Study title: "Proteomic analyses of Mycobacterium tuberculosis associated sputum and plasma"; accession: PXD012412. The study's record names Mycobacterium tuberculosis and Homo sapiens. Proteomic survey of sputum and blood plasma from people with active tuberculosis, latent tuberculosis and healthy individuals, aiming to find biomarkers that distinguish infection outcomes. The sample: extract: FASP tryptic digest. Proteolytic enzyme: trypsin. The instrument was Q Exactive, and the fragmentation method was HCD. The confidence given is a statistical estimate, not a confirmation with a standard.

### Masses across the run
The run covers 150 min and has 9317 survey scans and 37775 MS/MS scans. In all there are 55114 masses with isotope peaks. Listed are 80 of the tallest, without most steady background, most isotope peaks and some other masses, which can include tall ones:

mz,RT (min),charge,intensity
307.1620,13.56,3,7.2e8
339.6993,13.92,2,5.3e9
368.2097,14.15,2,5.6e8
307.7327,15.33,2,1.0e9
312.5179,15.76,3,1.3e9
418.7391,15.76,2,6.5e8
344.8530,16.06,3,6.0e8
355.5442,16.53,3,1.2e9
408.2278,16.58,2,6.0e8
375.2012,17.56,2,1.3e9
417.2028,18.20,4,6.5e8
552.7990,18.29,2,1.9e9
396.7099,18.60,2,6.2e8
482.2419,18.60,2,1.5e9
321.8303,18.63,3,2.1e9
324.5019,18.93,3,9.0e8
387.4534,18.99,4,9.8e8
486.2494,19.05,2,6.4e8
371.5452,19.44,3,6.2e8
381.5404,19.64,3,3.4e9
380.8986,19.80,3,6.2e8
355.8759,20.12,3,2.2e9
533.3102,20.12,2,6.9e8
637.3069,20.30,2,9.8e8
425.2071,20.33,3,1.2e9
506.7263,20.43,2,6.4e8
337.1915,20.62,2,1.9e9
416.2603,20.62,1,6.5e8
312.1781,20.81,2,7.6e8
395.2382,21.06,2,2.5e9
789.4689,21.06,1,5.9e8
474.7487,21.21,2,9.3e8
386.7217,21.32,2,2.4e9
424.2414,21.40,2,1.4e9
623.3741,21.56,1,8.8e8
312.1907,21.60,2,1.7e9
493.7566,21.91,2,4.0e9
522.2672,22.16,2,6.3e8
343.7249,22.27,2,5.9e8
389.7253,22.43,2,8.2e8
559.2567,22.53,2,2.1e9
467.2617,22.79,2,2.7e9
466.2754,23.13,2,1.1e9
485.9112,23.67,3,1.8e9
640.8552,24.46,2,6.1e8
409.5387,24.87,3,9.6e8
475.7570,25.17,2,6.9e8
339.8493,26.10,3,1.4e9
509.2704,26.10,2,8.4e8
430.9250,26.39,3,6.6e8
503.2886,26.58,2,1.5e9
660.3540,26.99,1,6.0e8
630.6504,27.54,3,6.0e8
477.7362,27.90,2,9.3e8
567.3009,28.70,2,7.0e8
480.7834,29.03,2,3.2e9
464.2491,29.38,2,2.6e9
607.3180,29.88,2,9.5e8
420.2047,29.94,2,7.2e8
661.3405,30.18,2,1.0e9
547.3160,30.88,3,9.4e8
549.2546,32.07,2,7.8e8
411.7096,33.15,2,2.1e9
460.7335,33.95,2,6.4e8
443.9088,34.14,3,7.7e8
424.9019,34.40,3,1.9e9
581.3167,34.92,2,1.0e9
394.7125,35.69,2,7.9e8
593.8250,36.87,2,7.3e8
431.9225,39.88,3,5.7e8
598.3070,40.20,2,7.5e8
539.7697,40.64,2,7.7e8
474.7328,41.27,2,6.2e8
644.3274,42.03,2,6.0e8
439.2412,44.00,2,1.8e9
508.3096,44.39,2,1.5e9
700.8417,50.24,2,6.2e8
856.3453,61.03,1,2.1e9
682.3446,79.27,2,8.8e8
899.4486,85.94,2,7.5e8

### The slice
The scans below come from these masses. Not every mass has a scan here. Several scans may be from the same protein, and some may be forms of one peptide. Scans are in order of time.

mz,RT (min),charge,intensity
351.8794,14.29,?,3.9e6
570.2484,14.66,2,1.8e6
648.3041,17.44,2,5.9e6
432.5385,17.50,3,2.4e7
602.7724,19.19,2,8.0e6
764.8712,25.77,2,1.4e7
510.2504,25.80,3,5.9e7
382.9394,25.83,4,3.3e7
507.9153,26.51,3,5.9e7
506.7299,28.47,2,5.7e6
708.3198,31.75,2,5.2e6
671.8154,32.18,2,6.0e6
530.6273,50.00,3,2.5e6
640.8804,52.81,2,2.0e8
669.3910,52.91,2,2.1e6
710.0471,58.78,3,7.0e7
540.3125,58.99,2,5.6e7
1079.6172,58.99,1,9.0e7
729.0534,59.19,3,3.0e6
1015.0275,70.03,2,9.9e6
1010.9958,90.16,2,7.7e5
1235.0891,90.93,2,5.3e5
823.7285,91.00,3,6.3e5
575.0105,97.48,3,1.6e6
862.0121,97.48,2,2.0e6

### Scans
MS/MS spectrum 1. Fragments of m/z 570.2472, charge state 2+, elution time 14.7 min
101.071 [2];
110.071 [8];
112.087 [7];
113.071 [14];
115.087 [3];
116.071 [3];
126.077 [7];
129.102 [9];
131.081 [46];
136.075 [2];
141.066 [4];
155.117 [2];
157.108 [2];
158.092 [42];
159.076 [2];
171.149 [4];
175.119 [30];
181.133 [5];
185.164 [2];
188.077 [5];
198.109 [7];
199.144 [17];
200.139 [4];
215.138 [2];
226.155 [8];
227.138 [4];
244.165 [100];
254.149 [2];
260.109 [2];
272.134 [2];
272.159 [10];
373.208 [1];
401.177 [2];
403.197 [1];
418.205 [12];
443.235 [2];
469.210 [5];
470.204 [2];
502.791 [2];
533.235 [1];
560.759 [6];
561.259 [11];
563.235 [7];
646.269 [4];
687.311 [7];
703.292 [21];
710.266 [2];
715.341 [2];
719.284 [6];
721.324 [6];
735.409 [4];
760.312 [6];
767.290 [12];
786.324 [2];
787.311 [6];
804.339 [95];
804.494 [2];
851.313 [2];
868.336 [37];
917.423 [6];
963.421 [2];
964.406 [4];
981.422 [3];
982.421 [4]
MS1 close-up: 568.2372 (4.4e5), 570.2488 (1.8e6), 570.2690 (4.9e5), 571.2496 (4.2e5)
Putative IDs:
* [+57.0215]-TITGM[+15.9949]C[+57.0215]NNR: probable
Assigned peaks:
m/z 175.12: y1
m/z 563.24: y4
m/z 710.27: y5
m/z 767.29: y6
m/z 868.34: y7
m/z 981.42: y8
m/z 159.08: b1
m/z 272.16: b2
m/z 373.21: b3
m/z 157.11: y1-H2O
m/z 158.09: y1-NH3
m/z 272.13: y2-NH3
m/z 646.27: y5-CH4SO
m/z 703.29: y6-CH4SO
m/z 804.34: y7-CH4SO
m/z 851.31: y7-NH3
m/z 917.42: y8-CH4SO
m/z 963.42: y8-H2O
m/z 964.41: y8-NH3
m/z 254.15: b2-H2O
m/z 719.28: b6-H2O
m/z 131.08: a1
m/z 244.17: a2
m/z 215.14: internal IT
m/z 112.09: R-NH3 immonium

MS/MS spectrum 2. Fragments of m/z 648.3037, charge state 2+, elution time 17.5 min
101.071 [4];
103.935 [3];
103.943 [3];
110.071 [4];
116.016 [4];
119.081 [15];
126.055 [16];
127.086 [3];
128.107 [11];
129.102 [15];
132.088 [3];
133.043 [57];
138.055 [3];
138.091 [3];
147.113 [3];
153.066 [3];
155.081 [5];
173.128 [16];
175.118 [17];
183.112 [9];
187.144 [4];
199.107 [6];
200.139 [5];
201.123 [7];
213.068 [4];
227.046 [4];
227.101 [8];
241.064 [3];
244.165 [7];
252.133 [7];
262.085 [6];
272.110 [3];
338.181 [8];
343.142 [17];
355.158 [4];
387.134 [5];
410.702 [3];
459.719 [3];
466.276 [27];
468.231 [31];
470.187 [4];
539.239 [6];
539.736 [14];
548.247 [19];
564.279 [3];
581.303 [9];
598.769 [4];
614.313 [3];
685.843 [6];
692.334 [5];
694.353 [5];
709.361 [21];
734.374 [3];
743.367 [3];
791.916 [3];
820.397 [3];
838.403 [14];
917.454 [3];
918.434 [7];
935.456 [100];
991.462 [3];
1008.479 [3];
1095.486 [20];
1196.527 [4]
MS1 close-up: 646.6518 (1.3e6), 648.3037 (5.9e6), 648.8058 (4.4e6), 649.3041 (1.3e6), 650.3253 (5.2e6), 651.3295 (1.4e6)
Putative IDs:
* VTC[+57.0215]PEQDKYR: secure
Assigned peaks:
m/z 175.12: y1
m/z 338.18: y2
m/z 466.28: y3
m/z 581.30: y4
m/z 709.36: y5
m/z 838.40: y6
m/z 935.46: y7
m/z 468.23: y7^2
m/z 1095.49: y8
m/z 548.25: y8^2
m/z 1196.53: y9
m/z 598.77: y9^2
m/z 201.12: b2
m/z 564.28: y4-NH3
m/z 692.33: y5-NH3
m/z 820.40: y6-H2O
m/z 410.70: y6-H2O^2
m/z 917.45: y7-H2O
m/z 918.43: y7-NH3
m/z 459.72: y7-NH3^2
m/z 539.24: y8-H2O^2
m/z 539.74: y8-NH3^2
m/z 183.11: b2-H2O
m/z 343.14: b3-H2O
m/z 173.13: a2
m/z 199.11: internal PE-CO
m/z 227.10: internal PE
m/z 262.09: internal TC[+57.0215]
m/z 355.16: internal PEQ
m/z 387.13: internal C[+57.0215]PE
m/z 470.19: internal PEQD
m/z 101.07: Q immonium
m/z 133.04: C(cam) immonium

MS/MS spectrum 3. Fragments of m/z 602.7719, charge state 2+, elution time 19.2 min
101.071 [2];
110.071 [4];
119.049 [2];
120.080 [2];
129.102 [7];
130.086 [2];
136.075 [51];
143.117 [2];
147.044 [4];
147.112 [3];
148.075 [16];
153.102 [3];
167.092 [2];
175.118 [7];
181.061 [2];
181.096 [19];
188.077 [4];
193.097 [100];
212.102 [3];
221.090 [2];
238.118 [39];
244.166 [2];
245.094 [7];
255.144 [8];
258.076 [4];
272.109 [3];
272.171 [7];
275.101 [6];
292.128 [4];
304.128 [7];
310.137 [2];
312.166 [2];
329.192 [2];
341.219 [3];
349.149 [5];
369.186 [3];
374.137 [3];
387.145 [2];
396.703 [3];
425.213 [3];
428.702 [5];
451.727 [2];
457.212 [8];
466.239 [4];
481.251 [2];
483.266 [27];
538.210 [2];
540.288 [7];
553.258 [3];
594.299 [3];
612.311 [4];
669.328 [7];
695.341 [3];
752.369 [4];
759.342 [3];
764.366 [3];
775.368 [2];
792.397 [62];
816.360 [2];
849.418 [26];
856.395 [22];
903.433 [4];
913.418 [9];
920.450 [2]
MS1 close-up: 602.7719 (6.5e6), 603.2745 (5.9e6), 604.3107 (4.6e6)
Putative IDs:
* [+57.0215]-YQPM[+15.9949]EPNPR: favoured
Assigned peaks:
m/z 175.12: y1
m/z 272.17: y2
m/z 483.27: y4
m/z 612.31: y5
m/z 759.34: y6
m/z 856.40: y7
m/z 428.70: y7^2
m/z 221.09: b1
m/z 349.15: b2
m/z 255.14: y2-NH3
m/z 369.19: y3-NH3
m/z 466.24: y4-NH3
m/z 594.30: y5-H2O
m/z 695.34: y6-CH4SO
m/z 792.40: y7-CH4SO
m/z 396.70: y7-CH4SO^2
m/z 920.45: y8-CH4SO
m/z 193.10: a1
m/z 212.10: internal PN
m/z 245.09: internal PM[+15.9949]
m/z 374.14: internal PM[+15.9949]E
m/z 101.07: Q immonium
m/z 136.08: Y immonium

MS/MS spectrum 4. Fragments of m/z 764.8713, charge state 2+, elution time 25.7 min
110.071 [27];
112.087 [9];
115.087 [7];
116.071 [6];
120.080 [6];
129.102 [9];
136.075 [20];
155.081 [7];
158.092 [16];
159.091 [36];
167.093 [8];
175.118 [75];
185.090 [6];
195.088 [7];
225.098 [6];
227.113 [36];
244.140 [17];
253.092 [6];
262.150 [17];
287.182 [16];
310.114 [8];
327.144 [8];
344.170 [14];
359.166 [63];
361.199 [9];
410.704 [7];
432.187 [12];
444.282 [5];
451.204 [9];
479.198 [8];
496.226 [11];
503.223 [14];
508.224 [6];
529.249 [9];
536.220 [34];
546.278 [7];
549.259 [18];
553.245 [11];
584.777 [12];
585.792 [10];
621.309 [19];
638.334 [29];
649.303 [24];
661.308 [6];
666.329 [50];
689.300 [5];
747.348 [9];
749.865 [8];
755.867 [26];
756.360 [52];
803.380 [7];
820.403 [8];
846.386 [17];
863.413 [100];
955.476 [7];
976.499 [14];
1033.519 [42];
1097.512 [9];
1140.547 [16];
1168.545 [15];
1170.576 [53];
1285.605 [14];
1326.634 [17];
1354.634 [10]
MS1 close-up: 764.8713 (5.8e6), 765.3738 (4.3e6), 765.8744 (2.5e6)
Putative IDs:
* SRDHGLPGYNAWR: secure
Assigned peaks:
m/z 175.12: y1
m/z 361.20: y2
m/z 546.28: y4
m/z 863.41: y7
m/z 976.50: y8
m/z 1033.52: y9
m/z 1170.58: y10
m/z 585.79: y10^2
m/z 1285.61: y11
m/z 244.14: b2
m/z 359.17: b3
m/z 496.23: b4
m/z 553.25: b5
m/z 666.33: b6
m/z 820.40: b8
m/z 410.70: b8^2
m/z 1097.51: b10
m/z 549.26: b10^2
m/z 1168.55: b11
m/z 584.78: b11^2
m/z 1354.63: b12
m/z 158.09: y1-NH3
m/z 344.17: y2-NH3
m/z 529.25: y4-NH3
m/z 846.39: y7-NH3
m/z 227.11: b2-NH3
m/z 479.20: b4-NH3
m/z 536.22: b5-NH3
m/z 649.30: b6-NH3
m/z 803.38: b8-NH3
m/z 638.33: a6
m/z 1140.55: a11
m/z 1326.63: a12
m/z 755.87: precursor-H2O^2
m/z 756.36: precursor-NH3^2
m/z 155.08: internal PG
m/z 167.09: internal HG-CO
m/z 195.09: internal HG
m/z 225.10: internal DH-CO
m/z 253.09: internal DH
m/z 310.11: internal DHG
m/z 432.19: internal PGYN
m/z 503.22: internal PGYNA
m/z 689.30: internal PGYNAW
m/z 110.07: H immonium
m/z 112.09: R-NH3 immonium
m/z 136.08: Y immonium
m/z 159.09: W immonium

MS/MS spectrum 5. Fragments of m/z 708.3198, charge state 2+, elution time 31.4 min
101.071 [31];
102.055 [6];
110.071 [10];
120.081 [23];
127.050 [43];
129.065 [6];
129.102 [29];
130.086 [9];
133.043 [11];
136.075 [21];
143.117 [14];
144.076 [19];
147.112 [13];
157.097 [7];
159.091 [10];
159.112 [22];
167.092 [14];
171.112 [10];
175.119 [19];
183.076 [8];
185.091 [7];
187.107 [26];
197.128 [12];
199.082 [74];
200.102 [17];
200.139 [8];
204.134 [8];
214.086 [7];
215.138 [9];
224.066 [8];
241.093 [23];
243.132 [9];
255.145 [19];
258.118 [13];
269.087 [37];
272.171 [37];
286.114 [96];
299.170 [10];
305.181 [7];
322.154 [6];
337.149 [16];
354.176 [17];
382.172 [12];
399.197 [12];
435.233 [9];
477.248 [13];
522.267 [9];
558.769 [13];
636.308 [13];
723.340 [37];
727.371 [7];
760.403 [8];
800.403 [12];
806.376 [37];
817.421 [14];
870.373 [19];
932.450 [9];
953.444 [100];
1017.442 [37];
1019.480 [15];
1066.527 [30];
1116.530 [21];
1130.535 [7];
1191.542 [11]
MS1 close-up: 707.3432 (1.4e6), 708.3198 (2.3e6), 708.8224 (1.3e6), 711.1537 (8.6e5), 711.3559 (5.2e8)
Putative IDs:
* [+57.0215]-NNIFM[+15.9949]SNSYPR: uncertain
Assigned peaks:
m/z 175.12: y1
m/z 272.17: y2
m/z 435.23: y3
m/z 522.27: y4
m/z 636.31: y5
m/z 723.34: y6
m/z 870.37: y7
m/z 1017.44: y8
m/z 1130.54: y9
m/z 286.11: b2
m/z 399.20: b3
m/z 255.15: y2-NH3
m/z 806.38: y7-CH4SO
m/z 953.44: y8-CH4SO
m/z 1066.53: y9-CH4SO
m/z 269.09: b2-NH3
m/z 382.17: b3-NH3
m/z 144.08: a1
m/z 258.12: a2
m/z 120.08: F immonium
m/z 136.08: Y immonium

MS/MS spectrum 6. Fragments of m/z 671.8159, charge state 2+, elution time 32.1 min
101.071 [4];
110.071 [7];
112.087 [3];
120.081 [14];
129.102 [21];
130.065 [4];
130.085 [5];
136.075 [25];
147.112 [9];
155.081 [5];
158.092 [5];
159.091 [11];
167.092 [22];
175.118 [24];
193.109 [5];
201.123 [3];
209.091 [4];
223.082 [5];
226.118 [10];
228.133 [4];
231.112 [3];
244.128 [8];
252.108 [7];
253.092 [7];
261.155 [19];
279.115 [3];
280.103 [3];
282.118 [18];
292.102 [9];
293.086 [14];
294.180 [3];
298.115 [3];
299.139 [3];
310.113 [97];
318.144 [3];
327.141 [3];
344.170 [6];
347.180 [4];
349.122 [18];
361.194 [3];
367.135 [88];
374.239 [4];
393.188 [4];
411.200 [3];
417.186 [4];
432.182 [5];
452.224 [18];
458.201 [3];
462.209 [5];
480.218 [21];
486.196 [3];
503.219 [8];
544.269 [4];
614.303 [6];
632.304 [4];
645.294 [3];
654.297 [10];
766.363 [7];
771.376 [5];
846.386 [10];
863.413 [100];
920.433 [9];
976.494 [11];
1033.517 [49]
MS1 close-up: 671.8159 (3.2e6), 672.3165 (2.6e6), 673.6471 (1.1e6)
Relative to scan 4, this peptide measures about 186.11 Da lighter. The peaks in common include that scan's y1, y2, y7, y8 and y9. Shifted by that mass: that scan's b4 to 310.11 (b2 here), b5 to 367.14 (b3 here), b6 to 480.22 (b4 here).
Putative IDs:
* DH[+57.0215]GLPGYNAWR: favoured
Assigned peaks:
m/z 175.12: y1
m/z 361.19: y2
m/z 766.36: y6
m/z 863.41: y7
m/z 976.49: y8
m/z 1033.52: y9
m/z 614.30: y10^2
m/z 310.11: b2
m/z 367.14: b3
m/z 480.22: b4
m/z 158.09: y1-NH3
m/z 344.17: y2-NH3
m/z 846.39: y7-NH3
m/z 292.10: b2-H2O
m/z 349.12: b3-H2O
m/z 462.21: b4-H2O
m/z 282.12: a2
m/z 452.22: a4
m/z 155.08: internal PG
m/z 252.11: internal H[+57.0215]G
m/z 318.14: internal PGY
m/z 503.22: internal PGYNA
m/z 110.07: H immonium
m/z 112.09: R-NH3 immonium
m/z 136.08: Y immonium
m/z 159.09: W immonium

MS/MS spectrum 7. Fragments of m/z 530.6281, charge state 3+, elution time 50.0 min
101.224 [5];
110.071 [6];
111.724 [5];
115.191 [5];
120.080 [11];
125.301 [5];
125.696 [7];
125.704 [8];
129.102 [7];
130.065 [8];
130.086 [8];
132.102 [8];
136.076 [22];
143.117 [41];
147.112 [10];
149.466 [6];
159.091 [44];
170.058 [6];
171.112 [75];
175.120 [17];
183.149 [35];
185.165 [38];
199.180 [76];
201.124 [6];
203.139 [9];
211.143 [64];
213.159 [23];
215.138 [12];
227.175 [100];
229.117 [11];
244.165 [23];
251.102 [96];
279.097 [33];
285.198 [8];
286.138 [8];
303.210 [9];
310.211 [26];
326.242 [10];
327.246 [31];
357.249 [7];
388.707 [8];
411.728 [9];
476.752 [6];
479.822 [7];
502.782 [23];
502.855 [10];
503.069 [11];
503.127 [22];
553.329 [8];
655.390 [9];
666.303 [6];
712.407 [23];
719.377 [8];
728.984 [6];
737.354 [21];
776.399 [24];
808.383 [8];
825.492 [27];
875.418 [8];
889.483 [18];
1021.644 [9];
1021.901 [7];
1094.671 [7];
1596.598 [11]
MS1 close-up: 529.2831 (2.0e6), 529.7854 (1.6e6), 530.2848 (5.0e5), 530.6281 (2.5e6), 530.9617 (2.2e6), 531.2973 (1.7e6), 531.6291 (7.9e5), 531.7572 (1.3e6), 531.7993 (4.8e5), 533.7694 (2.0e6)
Putative IDs:
* DYLPLVLGPTAM[+15.9949]RK: uncertain
Assigned peaks:
m/z 147.11: y1
m/z 303.21: y2
m/z 719.38: y6
m/z 776.40: y7
m/z 388.71: y7^2
m/z 889.48: y8
m/z 279.10: b2
m/z 129.10: y1-H2O
m/z 130.09: y1-NH3
m/z 285.20: y2-H2O
m/z 712.41: y7-CH4SO
m/z 251.10: a2
m/z 136.08: Y immonium

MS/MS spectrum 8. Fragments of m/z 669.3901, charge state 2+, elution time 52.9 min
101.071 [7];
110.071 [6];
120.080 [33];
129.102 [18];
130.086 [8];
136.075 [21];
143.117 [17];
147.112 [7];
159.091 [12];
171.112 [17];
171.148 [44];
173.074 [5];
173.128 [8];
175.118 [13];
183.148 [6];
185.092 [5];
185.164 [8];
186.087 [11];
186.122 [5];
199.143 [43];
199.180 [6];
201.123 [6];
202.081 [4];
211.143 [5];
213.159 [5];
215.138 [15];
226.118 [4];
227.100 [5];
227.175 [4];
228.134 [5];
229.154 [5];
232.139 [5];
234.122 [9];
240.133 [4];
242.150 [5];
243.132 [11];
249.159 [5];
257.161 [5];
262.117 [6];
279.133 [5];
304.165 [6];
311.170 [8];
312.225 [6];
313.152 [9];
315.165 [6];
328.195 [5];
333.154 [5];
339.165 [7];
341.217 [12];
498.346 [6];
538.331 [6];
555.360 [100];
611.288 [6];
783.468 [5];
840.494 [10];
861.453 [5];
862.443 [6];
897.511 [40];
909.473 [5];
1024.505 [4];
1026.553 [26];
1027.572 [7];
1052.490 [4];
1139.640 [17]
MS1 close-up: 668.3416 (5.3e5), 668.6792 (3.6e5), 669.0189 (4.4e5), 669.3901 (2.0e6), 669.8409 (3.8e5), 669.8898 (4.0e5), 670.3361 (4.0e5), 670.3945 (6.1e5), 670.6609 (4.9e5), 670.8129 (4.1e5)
Putative IDs: unassigned

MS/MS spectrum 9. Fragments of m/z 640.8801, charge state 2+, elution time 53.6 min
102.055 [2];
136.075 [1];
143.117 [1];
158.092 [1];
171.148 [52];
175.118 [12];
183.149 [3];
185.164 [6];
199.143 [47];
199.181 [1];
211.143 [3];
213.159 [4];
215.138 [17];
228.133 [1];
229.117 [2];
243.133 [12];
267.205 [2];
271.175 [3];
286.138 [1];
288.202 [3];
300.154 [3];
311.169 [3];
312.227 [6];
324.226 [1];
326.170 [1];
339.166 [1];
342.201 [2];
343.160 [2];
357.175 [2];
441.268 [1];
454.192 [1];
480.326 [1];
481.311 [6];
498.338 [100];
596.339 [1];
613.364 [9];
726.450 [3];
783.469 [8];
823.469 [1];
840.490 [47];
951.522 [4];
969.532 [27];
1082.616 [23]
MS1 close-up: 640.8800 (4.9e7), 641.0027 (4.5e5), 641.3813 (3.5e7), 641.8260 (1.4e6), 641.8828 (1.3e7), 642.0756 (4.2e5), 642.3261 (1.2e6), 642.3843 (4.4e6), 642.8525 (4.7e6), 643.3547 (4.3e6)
Putative IDs:
* VVLEGGIDPILR: secure
Assigned peaks:
m/z 175.12: y1
m/z 288.20: y2
m/z 498.34: y4
m/z 613.36: y5
m/z 726.45: y6
m/z 783.47: y7
m/z 840.49: y8
m/z 969.53: y9
m/z 1082.62: y10
m/z 199.14: b2
m/z 312.23: b3
m/z 441.27: b4
m/z 158.09: y1-NH3
m/z 271.18: y2-NH3
m/z 480.33: y4-H2O
m/z 481.31: y4-NH3
m/z 596.34: y5-NH3
m/z 823.47: y8-NH3
m/z 951.52: y9-H2O
m/z 171.15: a2
m/z 183.15: internal PI-CO
m/z 185.16: internal VL-CO
m/z 211.14: internal PI
m/z 213.16: internal VL
m/z 215.14: internal LE-CO
m/z 228.13: internal GGI
m/z 229.12: internal ID
m/z 243.13: internal LE
m/z 286.14: internal GID
m/z 300.15: internal LEG
m/z 324.23: internal PIL
m/z 326.17: internal IDP
m/z 342.20: internal VLE
m/z 343.16: internal GGID
m/z 357.18: internal LEGG
m/z 102.06: E immonium

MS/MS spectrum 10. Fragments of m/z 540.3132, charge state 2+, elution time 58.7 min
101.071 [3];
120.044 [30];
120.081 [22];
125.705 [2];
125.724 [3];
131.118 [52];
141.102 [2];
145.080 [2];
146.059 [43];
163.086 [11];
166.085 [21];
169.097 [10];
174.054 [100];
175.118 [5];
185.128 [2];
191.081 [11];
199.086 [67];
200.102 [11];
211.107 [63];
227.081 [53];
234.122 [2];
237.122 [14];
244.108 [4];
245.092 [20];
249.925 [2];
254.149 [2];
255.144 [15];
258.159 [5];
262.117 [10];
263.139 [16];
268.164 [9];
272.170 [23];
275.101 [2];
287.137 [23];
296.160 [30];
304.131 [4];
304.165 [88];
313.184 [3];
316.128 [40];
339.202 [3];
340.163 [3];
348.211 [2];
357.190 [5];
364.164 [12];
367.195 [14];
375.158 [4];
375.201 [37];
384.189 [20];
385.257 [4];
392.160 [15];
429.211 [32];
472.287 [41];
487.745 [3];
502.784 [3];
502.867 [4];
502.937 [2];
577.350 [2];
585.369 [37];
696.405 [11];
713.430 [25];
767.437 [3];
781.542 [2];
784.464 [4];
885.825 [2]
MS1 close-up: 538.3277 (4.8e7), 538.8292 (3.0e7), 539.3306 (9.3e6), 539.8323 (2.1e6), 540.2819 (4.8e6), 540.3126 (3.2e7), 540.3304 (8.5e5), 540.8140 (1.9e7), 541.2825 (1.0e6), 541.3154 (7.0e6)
Putative IDs:
* [-17.0265]-QALAQISLPR: secure
Assigned peaks:
m/z 175.12: y1
m/z 272.17: y2
m/z 385.26: y3
m/z 472.29: y4
m/z 585.37: y5
m/z 713.43: y6
m/z 784.46: y7
m/z 296.16: b3
m/z 367.20: b4
m/z 255.14: y2-NH3
m/z 696.41: y6-NH3
m/z 348.21: y6-H2O^2
m/z 767.44: y7-NH3
m/z 268.16: a3
m/z 339.20: a4
m/z 101.07: Q immonium

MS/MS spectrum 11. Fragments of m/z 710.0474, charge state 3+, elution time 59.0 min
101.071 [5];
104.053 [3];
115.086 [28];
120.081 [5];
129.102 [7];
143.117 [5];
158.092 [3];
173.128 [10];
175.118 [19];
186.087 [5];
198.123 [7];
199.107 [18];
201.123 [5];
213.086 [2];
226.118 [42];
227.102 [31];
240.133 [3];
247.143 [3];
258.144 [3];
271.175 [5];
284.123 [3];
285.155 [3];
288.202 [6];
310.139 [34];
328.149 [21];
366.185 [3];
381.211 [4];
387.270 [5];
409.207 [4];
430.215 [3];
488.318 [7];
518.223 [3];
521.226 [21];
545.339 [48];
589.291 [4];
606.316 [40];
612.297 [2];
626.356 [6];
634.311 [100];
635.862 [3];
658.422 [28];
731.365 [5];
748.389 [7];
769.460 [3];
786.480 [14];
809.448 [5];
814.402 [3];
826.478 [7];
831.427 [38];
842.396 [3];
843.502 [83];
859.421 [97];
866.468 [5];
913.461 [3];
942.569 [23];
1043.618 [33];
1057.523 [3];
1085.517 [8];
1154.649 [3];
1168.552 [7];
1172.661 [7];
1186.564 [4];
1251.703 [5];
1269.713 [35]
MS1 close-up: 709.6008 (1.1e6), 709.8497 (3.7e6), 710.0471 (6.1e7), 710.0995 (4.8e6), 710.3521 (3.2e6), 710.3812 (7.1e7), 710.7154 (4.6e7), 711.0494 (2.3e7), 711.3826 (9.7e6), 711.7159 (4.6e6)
Putative IDs:
* RFC[+57.0215]GLPQPETVGQLGTVLR: secure
Assigned peaks:
m/z 175.12: y1
m/z 288.20: y2
m/z 387.27: y3
m/z 488.32: y4
m/z 545.34: y5
m/z 658.42: y6
m/z 786.48: y7
m/z 843.50: y8
m/z 942.57: y9
m/z 1043.62: y10
m/z 1172.66: y11
m/z 1269.71: y12
m/z 521.23: b4
m/z 634.31: b5
m/z 731.37: b6
m/z 366.19: b6^2
m/z 859.42: b7
m/z 430.22: b7^2
m/z 1085.52: b9
m/z 1186.56: b10
m/z 158.09: y1-NH3
m/z 271.18: y2-NH3
m/z 769.46: y7-NH3
m/z 826.48: y8-NH3
m/z 1154.65: y11-H2O
m/z 1251.70: y12-H2O
m/z 626.36: y12-H2O^2
m/z 842.40: b7-NH3
m/z 1168.55: b10-H2O
m/z 606.32: a5
m/z 831.43: a7
m/z 1057.52: a9
m/z 173.13: internal TV-CO
m/z 186.09: internal GQ
m/z 198.12: internal PQ-CO
m/z 199.11: internal PE-CO
m/z 201.12: internal TV
m/z 226.12: internal PQ
m/z 227.10: internal PE
m/z 240.13: internal TVG-H2O
m/z 258.14: internal TVG
m/z 285.16: internal VGQ
m/z 310.14: internal PET-H2O
m/z 328.15: internal PET
m/z 612.30: internal PETVGQ
m/z 101.07: Q immonium
m/z 120.08: F immonium

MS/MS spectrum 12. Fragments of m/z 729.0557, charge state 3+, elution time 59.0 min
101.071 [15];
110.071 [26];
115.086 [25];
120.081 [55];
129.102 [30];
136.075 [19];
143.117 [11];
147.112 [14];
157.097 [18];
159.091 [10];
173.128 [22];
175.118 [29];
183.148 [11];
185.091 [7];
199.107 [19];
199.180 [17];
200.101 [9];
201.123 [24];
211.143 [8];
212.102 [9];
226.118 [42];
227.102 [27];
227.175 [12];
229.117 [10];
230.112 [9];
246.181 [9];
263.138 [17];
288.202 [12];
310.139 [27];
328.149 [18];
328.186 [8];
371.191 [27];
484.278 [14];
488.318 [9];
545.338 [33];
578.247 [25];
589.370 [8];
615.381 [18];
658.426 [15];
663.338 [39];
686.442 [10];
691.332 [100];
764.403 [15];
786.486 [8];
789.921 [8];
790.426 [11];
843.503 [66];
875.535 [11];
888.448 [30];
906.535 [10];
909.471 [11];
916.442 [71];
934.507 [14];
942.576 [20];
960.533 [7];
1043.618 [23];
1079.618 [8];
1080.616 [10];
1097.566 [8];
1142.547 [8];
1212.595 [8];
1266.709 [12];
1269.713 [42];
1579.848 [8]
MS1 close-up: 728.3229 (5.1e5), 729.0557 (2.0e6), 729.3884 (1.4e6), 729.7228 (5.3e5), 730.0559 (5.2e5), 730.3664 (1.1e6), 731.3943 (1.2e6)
Compared with scan 11, the neutral mass is about 57.02 Da heavier. Shared peaks include scan 11's y4, y5, y6, y7, y8, y9, y10 and y12. Moved by the same mass: that scan's b4 to 578.25, b5 to 691.33, b7 to 916.44, b9 to 1142.55.
Putative IDs:
* [+57.0215]-RFC[+57.0215]GLPQPETVGQLGTVLR: favoured
Assigned peaks:
m/z 175.12: y1
m/z 288.20: y2
m/z 488.32: y4
m/z 545.34: y5
m/z 658.43: y6
m/z 786.49: y7
m/z 843.50: y8
m/z 942.58: y9
m/z 1043.62: y10
m/z 1269.71: y12
m/z 578.25: b4
m/z 691.33: b5
m/z 916.44: b7
m/z 1142.55: b9
m/z 663.34: a5
m/z 888.45: a7
m/z 129.10: internal VG-CO
m/z 157.10: internal VG
m/z 173.13: internal TV-CO
m/z 183.15: internal LP-CO
m/z 199.11: internal PE-CO
m/z 201.12: internal TV
m/z 211.14: internal LP
m/z 226.12: internal PQ
m/z 227.10: internal PE
m/z 310.14: internal PET-H2O
m/z 328.15: internal PET
m/z 101.07: Q immonium
m/z 120.08: F immonium

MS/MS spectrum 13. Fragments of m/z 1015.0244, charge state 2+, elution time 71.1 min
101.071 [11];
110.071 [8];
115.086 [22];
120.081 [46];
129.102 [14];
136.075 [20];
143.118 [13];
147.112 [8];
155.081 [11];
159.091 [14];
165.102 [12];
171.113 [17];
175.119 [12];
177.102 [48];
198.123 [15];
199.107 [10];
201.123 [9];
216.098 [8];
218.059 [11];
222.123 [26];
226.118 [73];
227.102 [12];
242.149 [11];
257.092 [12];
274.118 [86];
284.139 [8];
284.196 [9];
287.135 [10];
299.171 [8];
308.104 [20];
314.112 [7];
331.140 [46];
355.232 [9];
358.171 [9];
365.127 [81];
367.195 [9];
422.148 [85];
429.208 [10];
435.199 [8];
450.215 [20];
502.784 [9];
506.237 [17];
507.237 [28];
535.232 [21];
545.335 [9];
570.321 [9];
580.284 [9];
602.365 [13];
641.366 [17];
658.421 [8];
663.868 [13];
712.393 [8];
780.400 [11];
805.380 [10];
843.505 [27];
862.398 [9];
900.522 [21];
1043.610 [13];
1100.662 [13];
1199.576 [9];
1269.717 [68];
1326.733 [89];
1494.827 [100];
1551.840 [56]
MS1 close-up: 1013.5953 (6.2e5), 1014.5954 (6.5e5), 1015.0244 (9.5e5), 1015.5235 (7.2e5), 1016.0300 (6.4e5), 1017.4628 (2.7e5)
Against scan 11, the neutral mass is about 99.09 Da lighter. Shared peaks include scan 11's y1, y5, y6, y8, y10 and y12. Moved by the same mass: scan 11's b4 to 422.15 (b3 here), b5 to 535.23 (b4 here).
Putative IDs:
* [+57.0215]-FC[+57.0215]GLPQPETVGQLGTVLR: favoured
* FC[+57.0215]GLPQPE[+57.0215]TVGQLGTVLR: outside chance
Same sequence; the site is what is uncertain.
Assigned peaks, assuming the first:
m/z 175.12: y1
m/z 545.34: y5
m/z 658.42: y6
m/z 843.51: y8
m/z 1043.61: y10
m/z 1269.72: y12
m/z 1494.83: y14
m/z 365.13: b2
m/z 422.15: b3
m/z 535.23: b4
m/z 177.10: a1
m/z 507.24: a4
m/z 299.17: internal GQL
m/z 331.14: internal C[+57.0215]GL
m/z 101.07: Q immonium
m/z 120.08: F immonium

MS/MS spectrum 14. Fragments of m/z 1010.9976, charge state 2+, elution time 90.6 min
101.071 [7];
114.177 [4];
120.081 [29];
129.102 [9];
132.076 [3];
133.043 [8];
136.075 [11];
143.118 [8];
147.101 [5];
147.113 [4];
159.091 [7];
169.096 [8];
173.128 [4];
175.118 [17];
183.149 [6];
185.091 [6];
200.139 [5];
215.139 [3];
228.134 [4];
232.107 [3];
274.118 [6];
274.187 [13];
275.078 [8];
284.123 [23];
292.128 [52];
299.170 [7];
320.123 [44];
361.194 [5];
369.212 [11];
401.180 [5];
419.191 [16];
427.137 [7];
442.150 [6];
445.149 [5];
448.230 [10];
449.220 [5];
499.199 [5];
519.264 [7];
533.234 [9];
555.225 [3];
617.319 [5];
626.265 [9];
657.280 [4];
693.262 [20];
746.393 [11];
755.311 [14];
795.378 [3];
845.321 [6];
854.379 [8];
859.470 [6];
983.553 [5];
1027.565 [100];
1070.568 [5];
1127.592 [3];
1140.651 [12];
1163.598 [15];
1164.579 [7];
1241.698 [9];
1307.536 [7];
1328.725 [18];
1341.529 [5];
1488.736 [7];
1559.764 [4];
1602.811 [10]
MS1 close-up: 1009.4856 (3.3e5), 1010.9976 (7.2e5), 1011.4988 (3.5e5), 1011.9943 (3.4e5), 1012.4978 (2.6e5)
Putative IDs:
* [+57.0215]-DFVNC[+57.0215]STLPALNLASWR: uncertain
* D[+57.0215]FVNC[+57.0215]STLPALNLASWR: outside chance
Same sequence; the site is what is uncertain.
Assigned peaks, assuming the first:
m/z 175.12: y1
m/z 361.19: y2
m/z 448.23: y3
m/z 519.26: y4
m/z 746.39: y6
m/z 859.47: y7
m/z 1027.57: y9
m/z 1140.65: y10
m/z 1241.70: y11
m/z 1328.73: y12
m/z 1602.81: y14
m/z 320.12: b2
m/z 419.19: b3
m/z 533.23: b4
m/z 693.26: b5
m/z 401.18: b3-H2O
m/z 292.13: a2
m/z 169.10: internal PA
m/z 200.14: internal LN-CO
m/z 215.14: internal TL
m/z 228.13: internal LN
m/z 274.12: internal SW
m/z 275.08: internal NC[+57.0215]
m/z 299.17: internal ALN
m/z 120.08: F immonium
m/z 133.04: C(cam) immonium
m/z 159.09: W immonium

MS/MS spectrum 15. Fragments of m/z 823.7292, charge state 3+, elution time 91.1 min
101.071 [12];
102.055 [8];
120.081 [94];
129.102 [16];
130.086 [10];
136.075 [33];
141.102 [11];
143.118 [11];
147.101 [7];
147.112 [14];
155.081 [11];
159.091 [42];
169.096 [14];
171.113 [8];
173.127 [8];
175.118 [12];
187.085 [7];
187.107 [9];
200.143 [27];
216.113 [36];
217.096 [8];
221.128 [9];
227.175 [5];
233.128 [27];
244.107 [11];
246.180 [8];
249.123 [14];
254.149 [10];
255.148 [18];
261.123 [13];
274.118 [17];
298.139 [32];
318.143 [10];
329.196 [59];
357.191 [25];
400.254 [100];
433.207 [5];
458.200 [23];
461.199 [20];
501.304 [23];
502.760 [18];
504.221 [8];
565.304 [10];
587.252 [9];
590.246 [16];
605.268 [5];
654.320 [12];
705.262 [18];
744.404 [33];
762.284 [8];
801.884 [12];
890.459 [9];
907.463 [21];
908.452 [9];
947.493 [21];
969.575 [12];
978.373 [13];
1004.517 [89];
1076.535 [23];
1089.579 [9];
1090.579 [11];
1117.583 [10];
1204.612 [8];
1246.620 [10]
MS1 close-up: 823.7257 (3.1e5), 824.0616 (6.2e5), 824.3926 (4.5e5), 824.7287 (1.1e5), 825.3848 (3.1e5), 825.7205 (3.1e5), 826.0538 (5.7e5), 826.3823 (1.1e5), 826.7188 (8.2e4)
Putative IDs:
* [+57.0215]-WLPAEYEDGFSLPYGWTPGVK: probable
Assigned peaks:
m/z 147.11: y1
m/z 246.18: y2
m/z 400.25: y4
m/z 501.30: y5
m/z 744.40: y7
m/z 907.46: y8
m/z 1004.52: y9
m/z 502.76: y9^2
m/z 244.11: b1
m/z 357.19: b2
m/z 654.32: b5
m/z 129.10: y1-H2O
m/z 130.09: y1-NH3
m/z 216.11: a1
m/z 329.20: a2
m/z 141.10: internal PA-CO
m/z 155.08: internal PG
m/z 169.10: internal PA
m/z 233.13: internal PY-CO
m/z 254.15: internal PGV
m/z 261.12: internal PY
m/z 298.14: internal PAE
m/z 318.14: internal PYG
m/z 461.20: internal PAEY
m/z 504.22: internal PYGW
m/z 590.25: internal PAEYE
m/z 605.27: internal PYGWT
m/z 102.06: E immonium
m/z 120.08: F immonium
m/z 136.08: Y immonium
m/z 159.09: W immonium

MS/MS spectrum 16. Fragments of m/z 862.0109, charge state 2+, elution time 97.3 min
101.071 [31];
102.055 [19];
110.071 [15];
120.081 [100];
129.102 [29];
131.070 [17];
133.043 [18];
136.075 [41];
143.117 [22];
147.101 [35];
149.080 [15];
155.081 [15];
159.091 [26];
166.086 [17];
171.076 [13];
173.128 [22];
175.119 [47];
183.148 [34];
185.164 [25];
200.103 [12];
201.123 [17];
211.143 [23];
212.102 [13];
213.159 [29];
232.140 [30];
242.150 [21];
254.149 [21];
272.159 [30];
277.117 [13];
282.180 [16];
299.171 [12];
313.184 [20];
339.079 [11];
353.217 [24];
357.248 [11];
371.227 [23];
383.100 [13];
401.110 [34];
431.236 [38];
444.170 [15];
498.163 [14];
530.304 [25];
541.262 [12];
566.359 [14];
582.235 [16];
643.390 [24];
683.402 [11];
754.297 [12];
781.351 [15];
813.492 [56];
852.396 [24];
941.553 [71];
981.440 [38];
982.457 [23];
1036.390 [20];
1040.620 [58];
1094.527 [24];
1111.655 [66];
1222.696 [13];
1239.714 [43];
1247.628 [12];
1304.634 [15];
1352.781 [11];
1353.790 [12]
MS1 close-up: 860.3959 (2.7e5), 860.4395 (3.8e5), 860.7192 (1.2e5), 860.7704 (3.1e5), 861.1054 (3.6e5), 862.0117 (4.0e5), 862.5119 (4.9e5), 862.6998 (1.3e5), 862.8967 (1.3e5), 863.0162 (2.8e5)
Putative IDs:
* VLSALQAVQGLLVAQGR: secure
Assigned peaks:
m/z 175.12: y1
m/z 232.14: y2
m/z 431.24: y4
m/z 530.30: y5
m/z 643.39: y6
m/z 813.49: y8
m/z 941.55: y9
m/z 1040.62: y10
m/z 1111.66: y11
m/z 1239.71: y12
m/z 213.16: b2
m/z 371.23: b4
m/z 683.40: b7
m/z 1222.70: y12-NH3
m/z 282.18: b3-H2O
m/z 353.22: b4-H2O
m/z 185.16: a2
m/z 254.15: internal LSA-H2O
m/z 272.16: internal LSA
m/z 299.17: internal QAV
m/z 313.18: internal ALQ
m/z 101.07: Q immonium

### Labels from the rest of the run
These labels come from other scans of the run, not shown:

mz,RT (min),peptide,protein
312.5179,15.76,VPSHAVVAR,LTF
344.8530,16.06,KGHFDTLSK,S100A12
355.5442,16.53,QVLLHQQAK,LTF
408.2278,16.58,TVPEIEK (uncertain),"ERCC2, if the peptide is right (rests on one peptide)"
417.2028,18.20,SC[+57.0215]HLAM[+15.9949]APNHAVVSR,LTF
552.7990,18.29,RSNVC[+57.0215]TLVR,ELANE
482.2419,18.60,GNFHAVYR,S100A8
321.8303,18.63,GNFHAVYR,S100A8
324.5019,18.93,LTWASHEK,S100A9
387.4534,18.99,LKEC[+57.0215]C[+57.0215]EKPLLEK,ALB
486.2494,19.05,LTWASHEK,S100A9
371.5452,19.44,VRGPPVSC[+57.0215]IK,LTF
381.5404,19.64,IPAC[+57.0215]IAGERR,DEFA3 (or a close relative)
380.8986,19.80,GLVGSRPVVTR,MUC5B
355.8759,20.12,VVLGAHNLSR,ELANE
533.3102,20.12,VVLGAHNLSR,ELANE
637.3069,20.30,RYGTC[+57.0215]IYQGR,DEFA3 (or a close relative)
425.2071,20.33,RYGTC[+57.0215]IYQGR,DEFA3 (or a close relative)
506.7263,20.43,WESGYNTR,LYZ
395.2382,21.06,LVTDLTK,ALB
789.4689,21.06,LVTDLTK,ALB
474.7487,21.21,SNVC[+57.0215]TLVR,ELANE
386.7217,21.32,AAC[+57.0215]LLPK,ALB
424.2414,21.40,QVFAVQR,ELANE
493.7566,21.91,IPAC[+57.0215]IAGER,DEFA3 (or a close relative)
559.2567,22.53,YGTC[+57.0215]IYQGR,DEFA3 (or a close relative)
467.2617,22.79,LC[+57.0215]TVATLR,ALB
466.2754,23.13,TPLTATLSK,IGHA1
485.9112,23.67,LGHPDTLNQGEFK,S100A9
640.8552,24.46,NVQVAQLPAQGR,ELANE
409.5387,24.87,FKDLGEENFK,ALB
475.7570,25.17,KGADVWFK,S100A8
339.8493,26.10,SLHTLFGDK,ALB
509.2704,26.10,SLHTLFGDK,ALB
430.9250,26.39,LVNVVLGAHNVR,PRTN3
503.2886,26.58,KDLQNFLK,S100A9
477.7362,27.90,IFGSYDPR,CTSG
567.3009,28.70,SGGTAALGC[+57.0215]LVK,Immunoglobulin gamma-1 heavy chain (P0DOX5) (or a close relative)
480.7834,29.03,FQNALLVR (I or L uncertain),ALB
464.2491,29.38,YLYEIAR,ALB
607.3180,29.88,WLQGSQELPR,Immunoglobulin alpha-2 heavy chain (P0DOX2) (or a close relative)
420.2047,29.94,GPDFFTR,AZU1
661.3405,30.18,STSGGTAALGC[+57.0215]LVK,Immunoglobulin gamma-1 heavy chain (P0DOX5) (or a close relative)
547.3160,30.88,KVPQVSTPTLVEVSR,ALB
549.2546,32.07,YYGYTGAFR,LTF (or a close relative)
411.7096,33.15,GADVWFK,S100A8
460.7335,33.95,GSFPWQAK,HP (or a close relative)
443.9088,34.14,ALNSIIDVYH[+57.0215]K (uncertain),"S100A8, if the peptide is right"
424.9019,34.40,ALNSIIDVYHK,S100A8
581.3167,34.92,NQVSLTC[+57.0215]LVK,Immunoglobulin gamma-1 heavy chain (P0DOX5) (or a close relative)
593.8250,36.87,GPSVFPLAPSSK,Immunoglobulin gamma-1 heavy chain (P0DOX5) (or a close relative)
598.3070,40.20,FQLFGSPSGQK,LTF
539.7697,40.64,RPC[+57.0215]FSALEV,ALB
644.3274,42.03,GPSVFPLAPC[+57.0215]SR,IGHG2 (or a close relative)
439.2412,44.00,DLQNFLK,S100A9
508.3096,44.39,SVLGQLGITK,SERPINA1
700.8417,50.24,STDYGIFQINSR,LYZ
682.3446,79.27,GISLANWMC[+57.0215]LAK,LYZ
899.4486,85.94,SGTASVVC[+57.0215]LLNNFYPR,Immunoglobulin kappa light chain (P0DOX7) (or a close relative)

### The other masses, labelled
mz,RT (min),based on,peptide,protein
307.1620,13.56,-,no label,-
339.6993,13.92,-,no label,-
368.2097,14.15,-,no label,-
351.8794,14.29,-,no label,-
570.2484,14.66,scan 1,[+57.0215]-TITGM[+15.9949]C[+57.0215]NNR,MPO
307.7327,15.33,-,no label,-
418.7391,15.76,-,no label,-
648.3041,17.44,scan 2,VTC[+57.0215]PEQDKYR,MPO
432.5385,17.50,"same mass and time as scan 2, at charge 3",VTC[+57.0215]PEQDKYR,MPO
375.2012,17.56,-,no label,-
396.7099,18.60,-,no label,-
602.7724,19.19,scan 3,[+57.0215]-YQPM[+15.9949]EPNPR (uncertain),"MPO, if the peptide is right"
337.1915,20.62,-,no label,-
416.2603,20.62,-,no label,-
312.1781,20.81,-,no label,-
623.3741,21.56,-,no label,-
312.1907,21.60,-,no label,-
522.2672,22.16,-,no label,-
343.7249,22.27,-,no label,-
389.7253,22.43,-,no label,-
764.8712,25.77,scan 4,SRDHGLPGYNAWR,MPO (or a close relative)
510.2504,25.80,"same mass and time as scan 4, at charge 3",SRDHGLPGYNAWR,MPO (or a close relative)
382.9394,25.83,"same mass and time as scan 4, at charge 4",SRDHGLPGYNAWR,MPO (or a close relative)
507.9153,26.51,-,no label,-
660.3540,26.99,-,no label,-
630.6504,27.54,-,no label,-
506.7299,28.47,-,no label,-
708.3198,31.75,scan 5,[+57.0215]-NNIFM[+15.9949]SNSYPR (uncertain),"MPO, if the peptide is right"
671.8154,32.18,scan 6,DH[+57.0215]GLPGYNAWR (uncertain),"MPO (or a close relative), if the peptide is right"
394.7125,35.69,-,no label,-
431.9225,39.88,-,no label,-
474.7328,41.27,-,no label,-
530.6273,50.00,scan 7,DYLPLVLGPTAM[+15.9949]RK (only a guess),"MPO, if the peptide is right"
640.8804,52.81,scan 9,VVLEGGIDPILR,MPO
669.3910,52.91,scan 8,no label,-
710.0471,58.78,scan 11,RFC[+57.0215]GLPQPETVGQLGTVLR,MPO
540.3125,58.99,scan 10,[-17.0265]-QALAQISLPR,MPO
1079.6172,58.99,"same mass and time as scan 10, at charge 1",[-17.0265]-QALAQISLPR,MPO
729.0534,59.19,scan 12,[+57.0215]-RFC[+57.0215]GLPQPETVGQLGTVLR (uncertain),"MPO, if the peptide is right"
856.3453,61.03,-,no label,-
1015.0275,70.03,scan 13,[+57.0215]-FC[+57.0215]GLPQPETVGQLGTVLR (uncertain),"MPO, if the peptide is right"
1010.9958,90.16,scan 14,[+57.0215]-DFVNC[+57.0215]STLPALNLASWR (uncertain),"MPO, if the peptide is right"
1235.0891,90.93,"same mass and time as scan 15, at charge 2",[+57.0215]-WLPAEYEDGFSLPYGWTPGVK,MPO
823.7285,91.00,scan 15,[+57.0215]-WLPAEYEDGFSLPYGWTPGVK,MPO
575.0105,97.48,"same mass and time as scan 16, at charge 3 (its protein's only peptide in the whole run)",VLSALQAVQGLLVAQGR,AGT (rests on one peptide)
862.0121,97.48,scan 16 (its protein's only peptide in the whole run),VLSALQAVQGLLVAQGR,AGT (rests on one peptide)

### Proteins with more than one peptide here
- Scans 1, 2, 4, 9, 10, 11 and 15: 7 peptides of Myeloperoxidase (MPO, P05164). These scans cover residues 165-183, 198-218, 537-548, 591-622 and 692-701 of its 745 residues. 1 of the peptides could also come from a close relative. Scans 3, 5, 6, 7, 12, 13 and 14 may belong here too.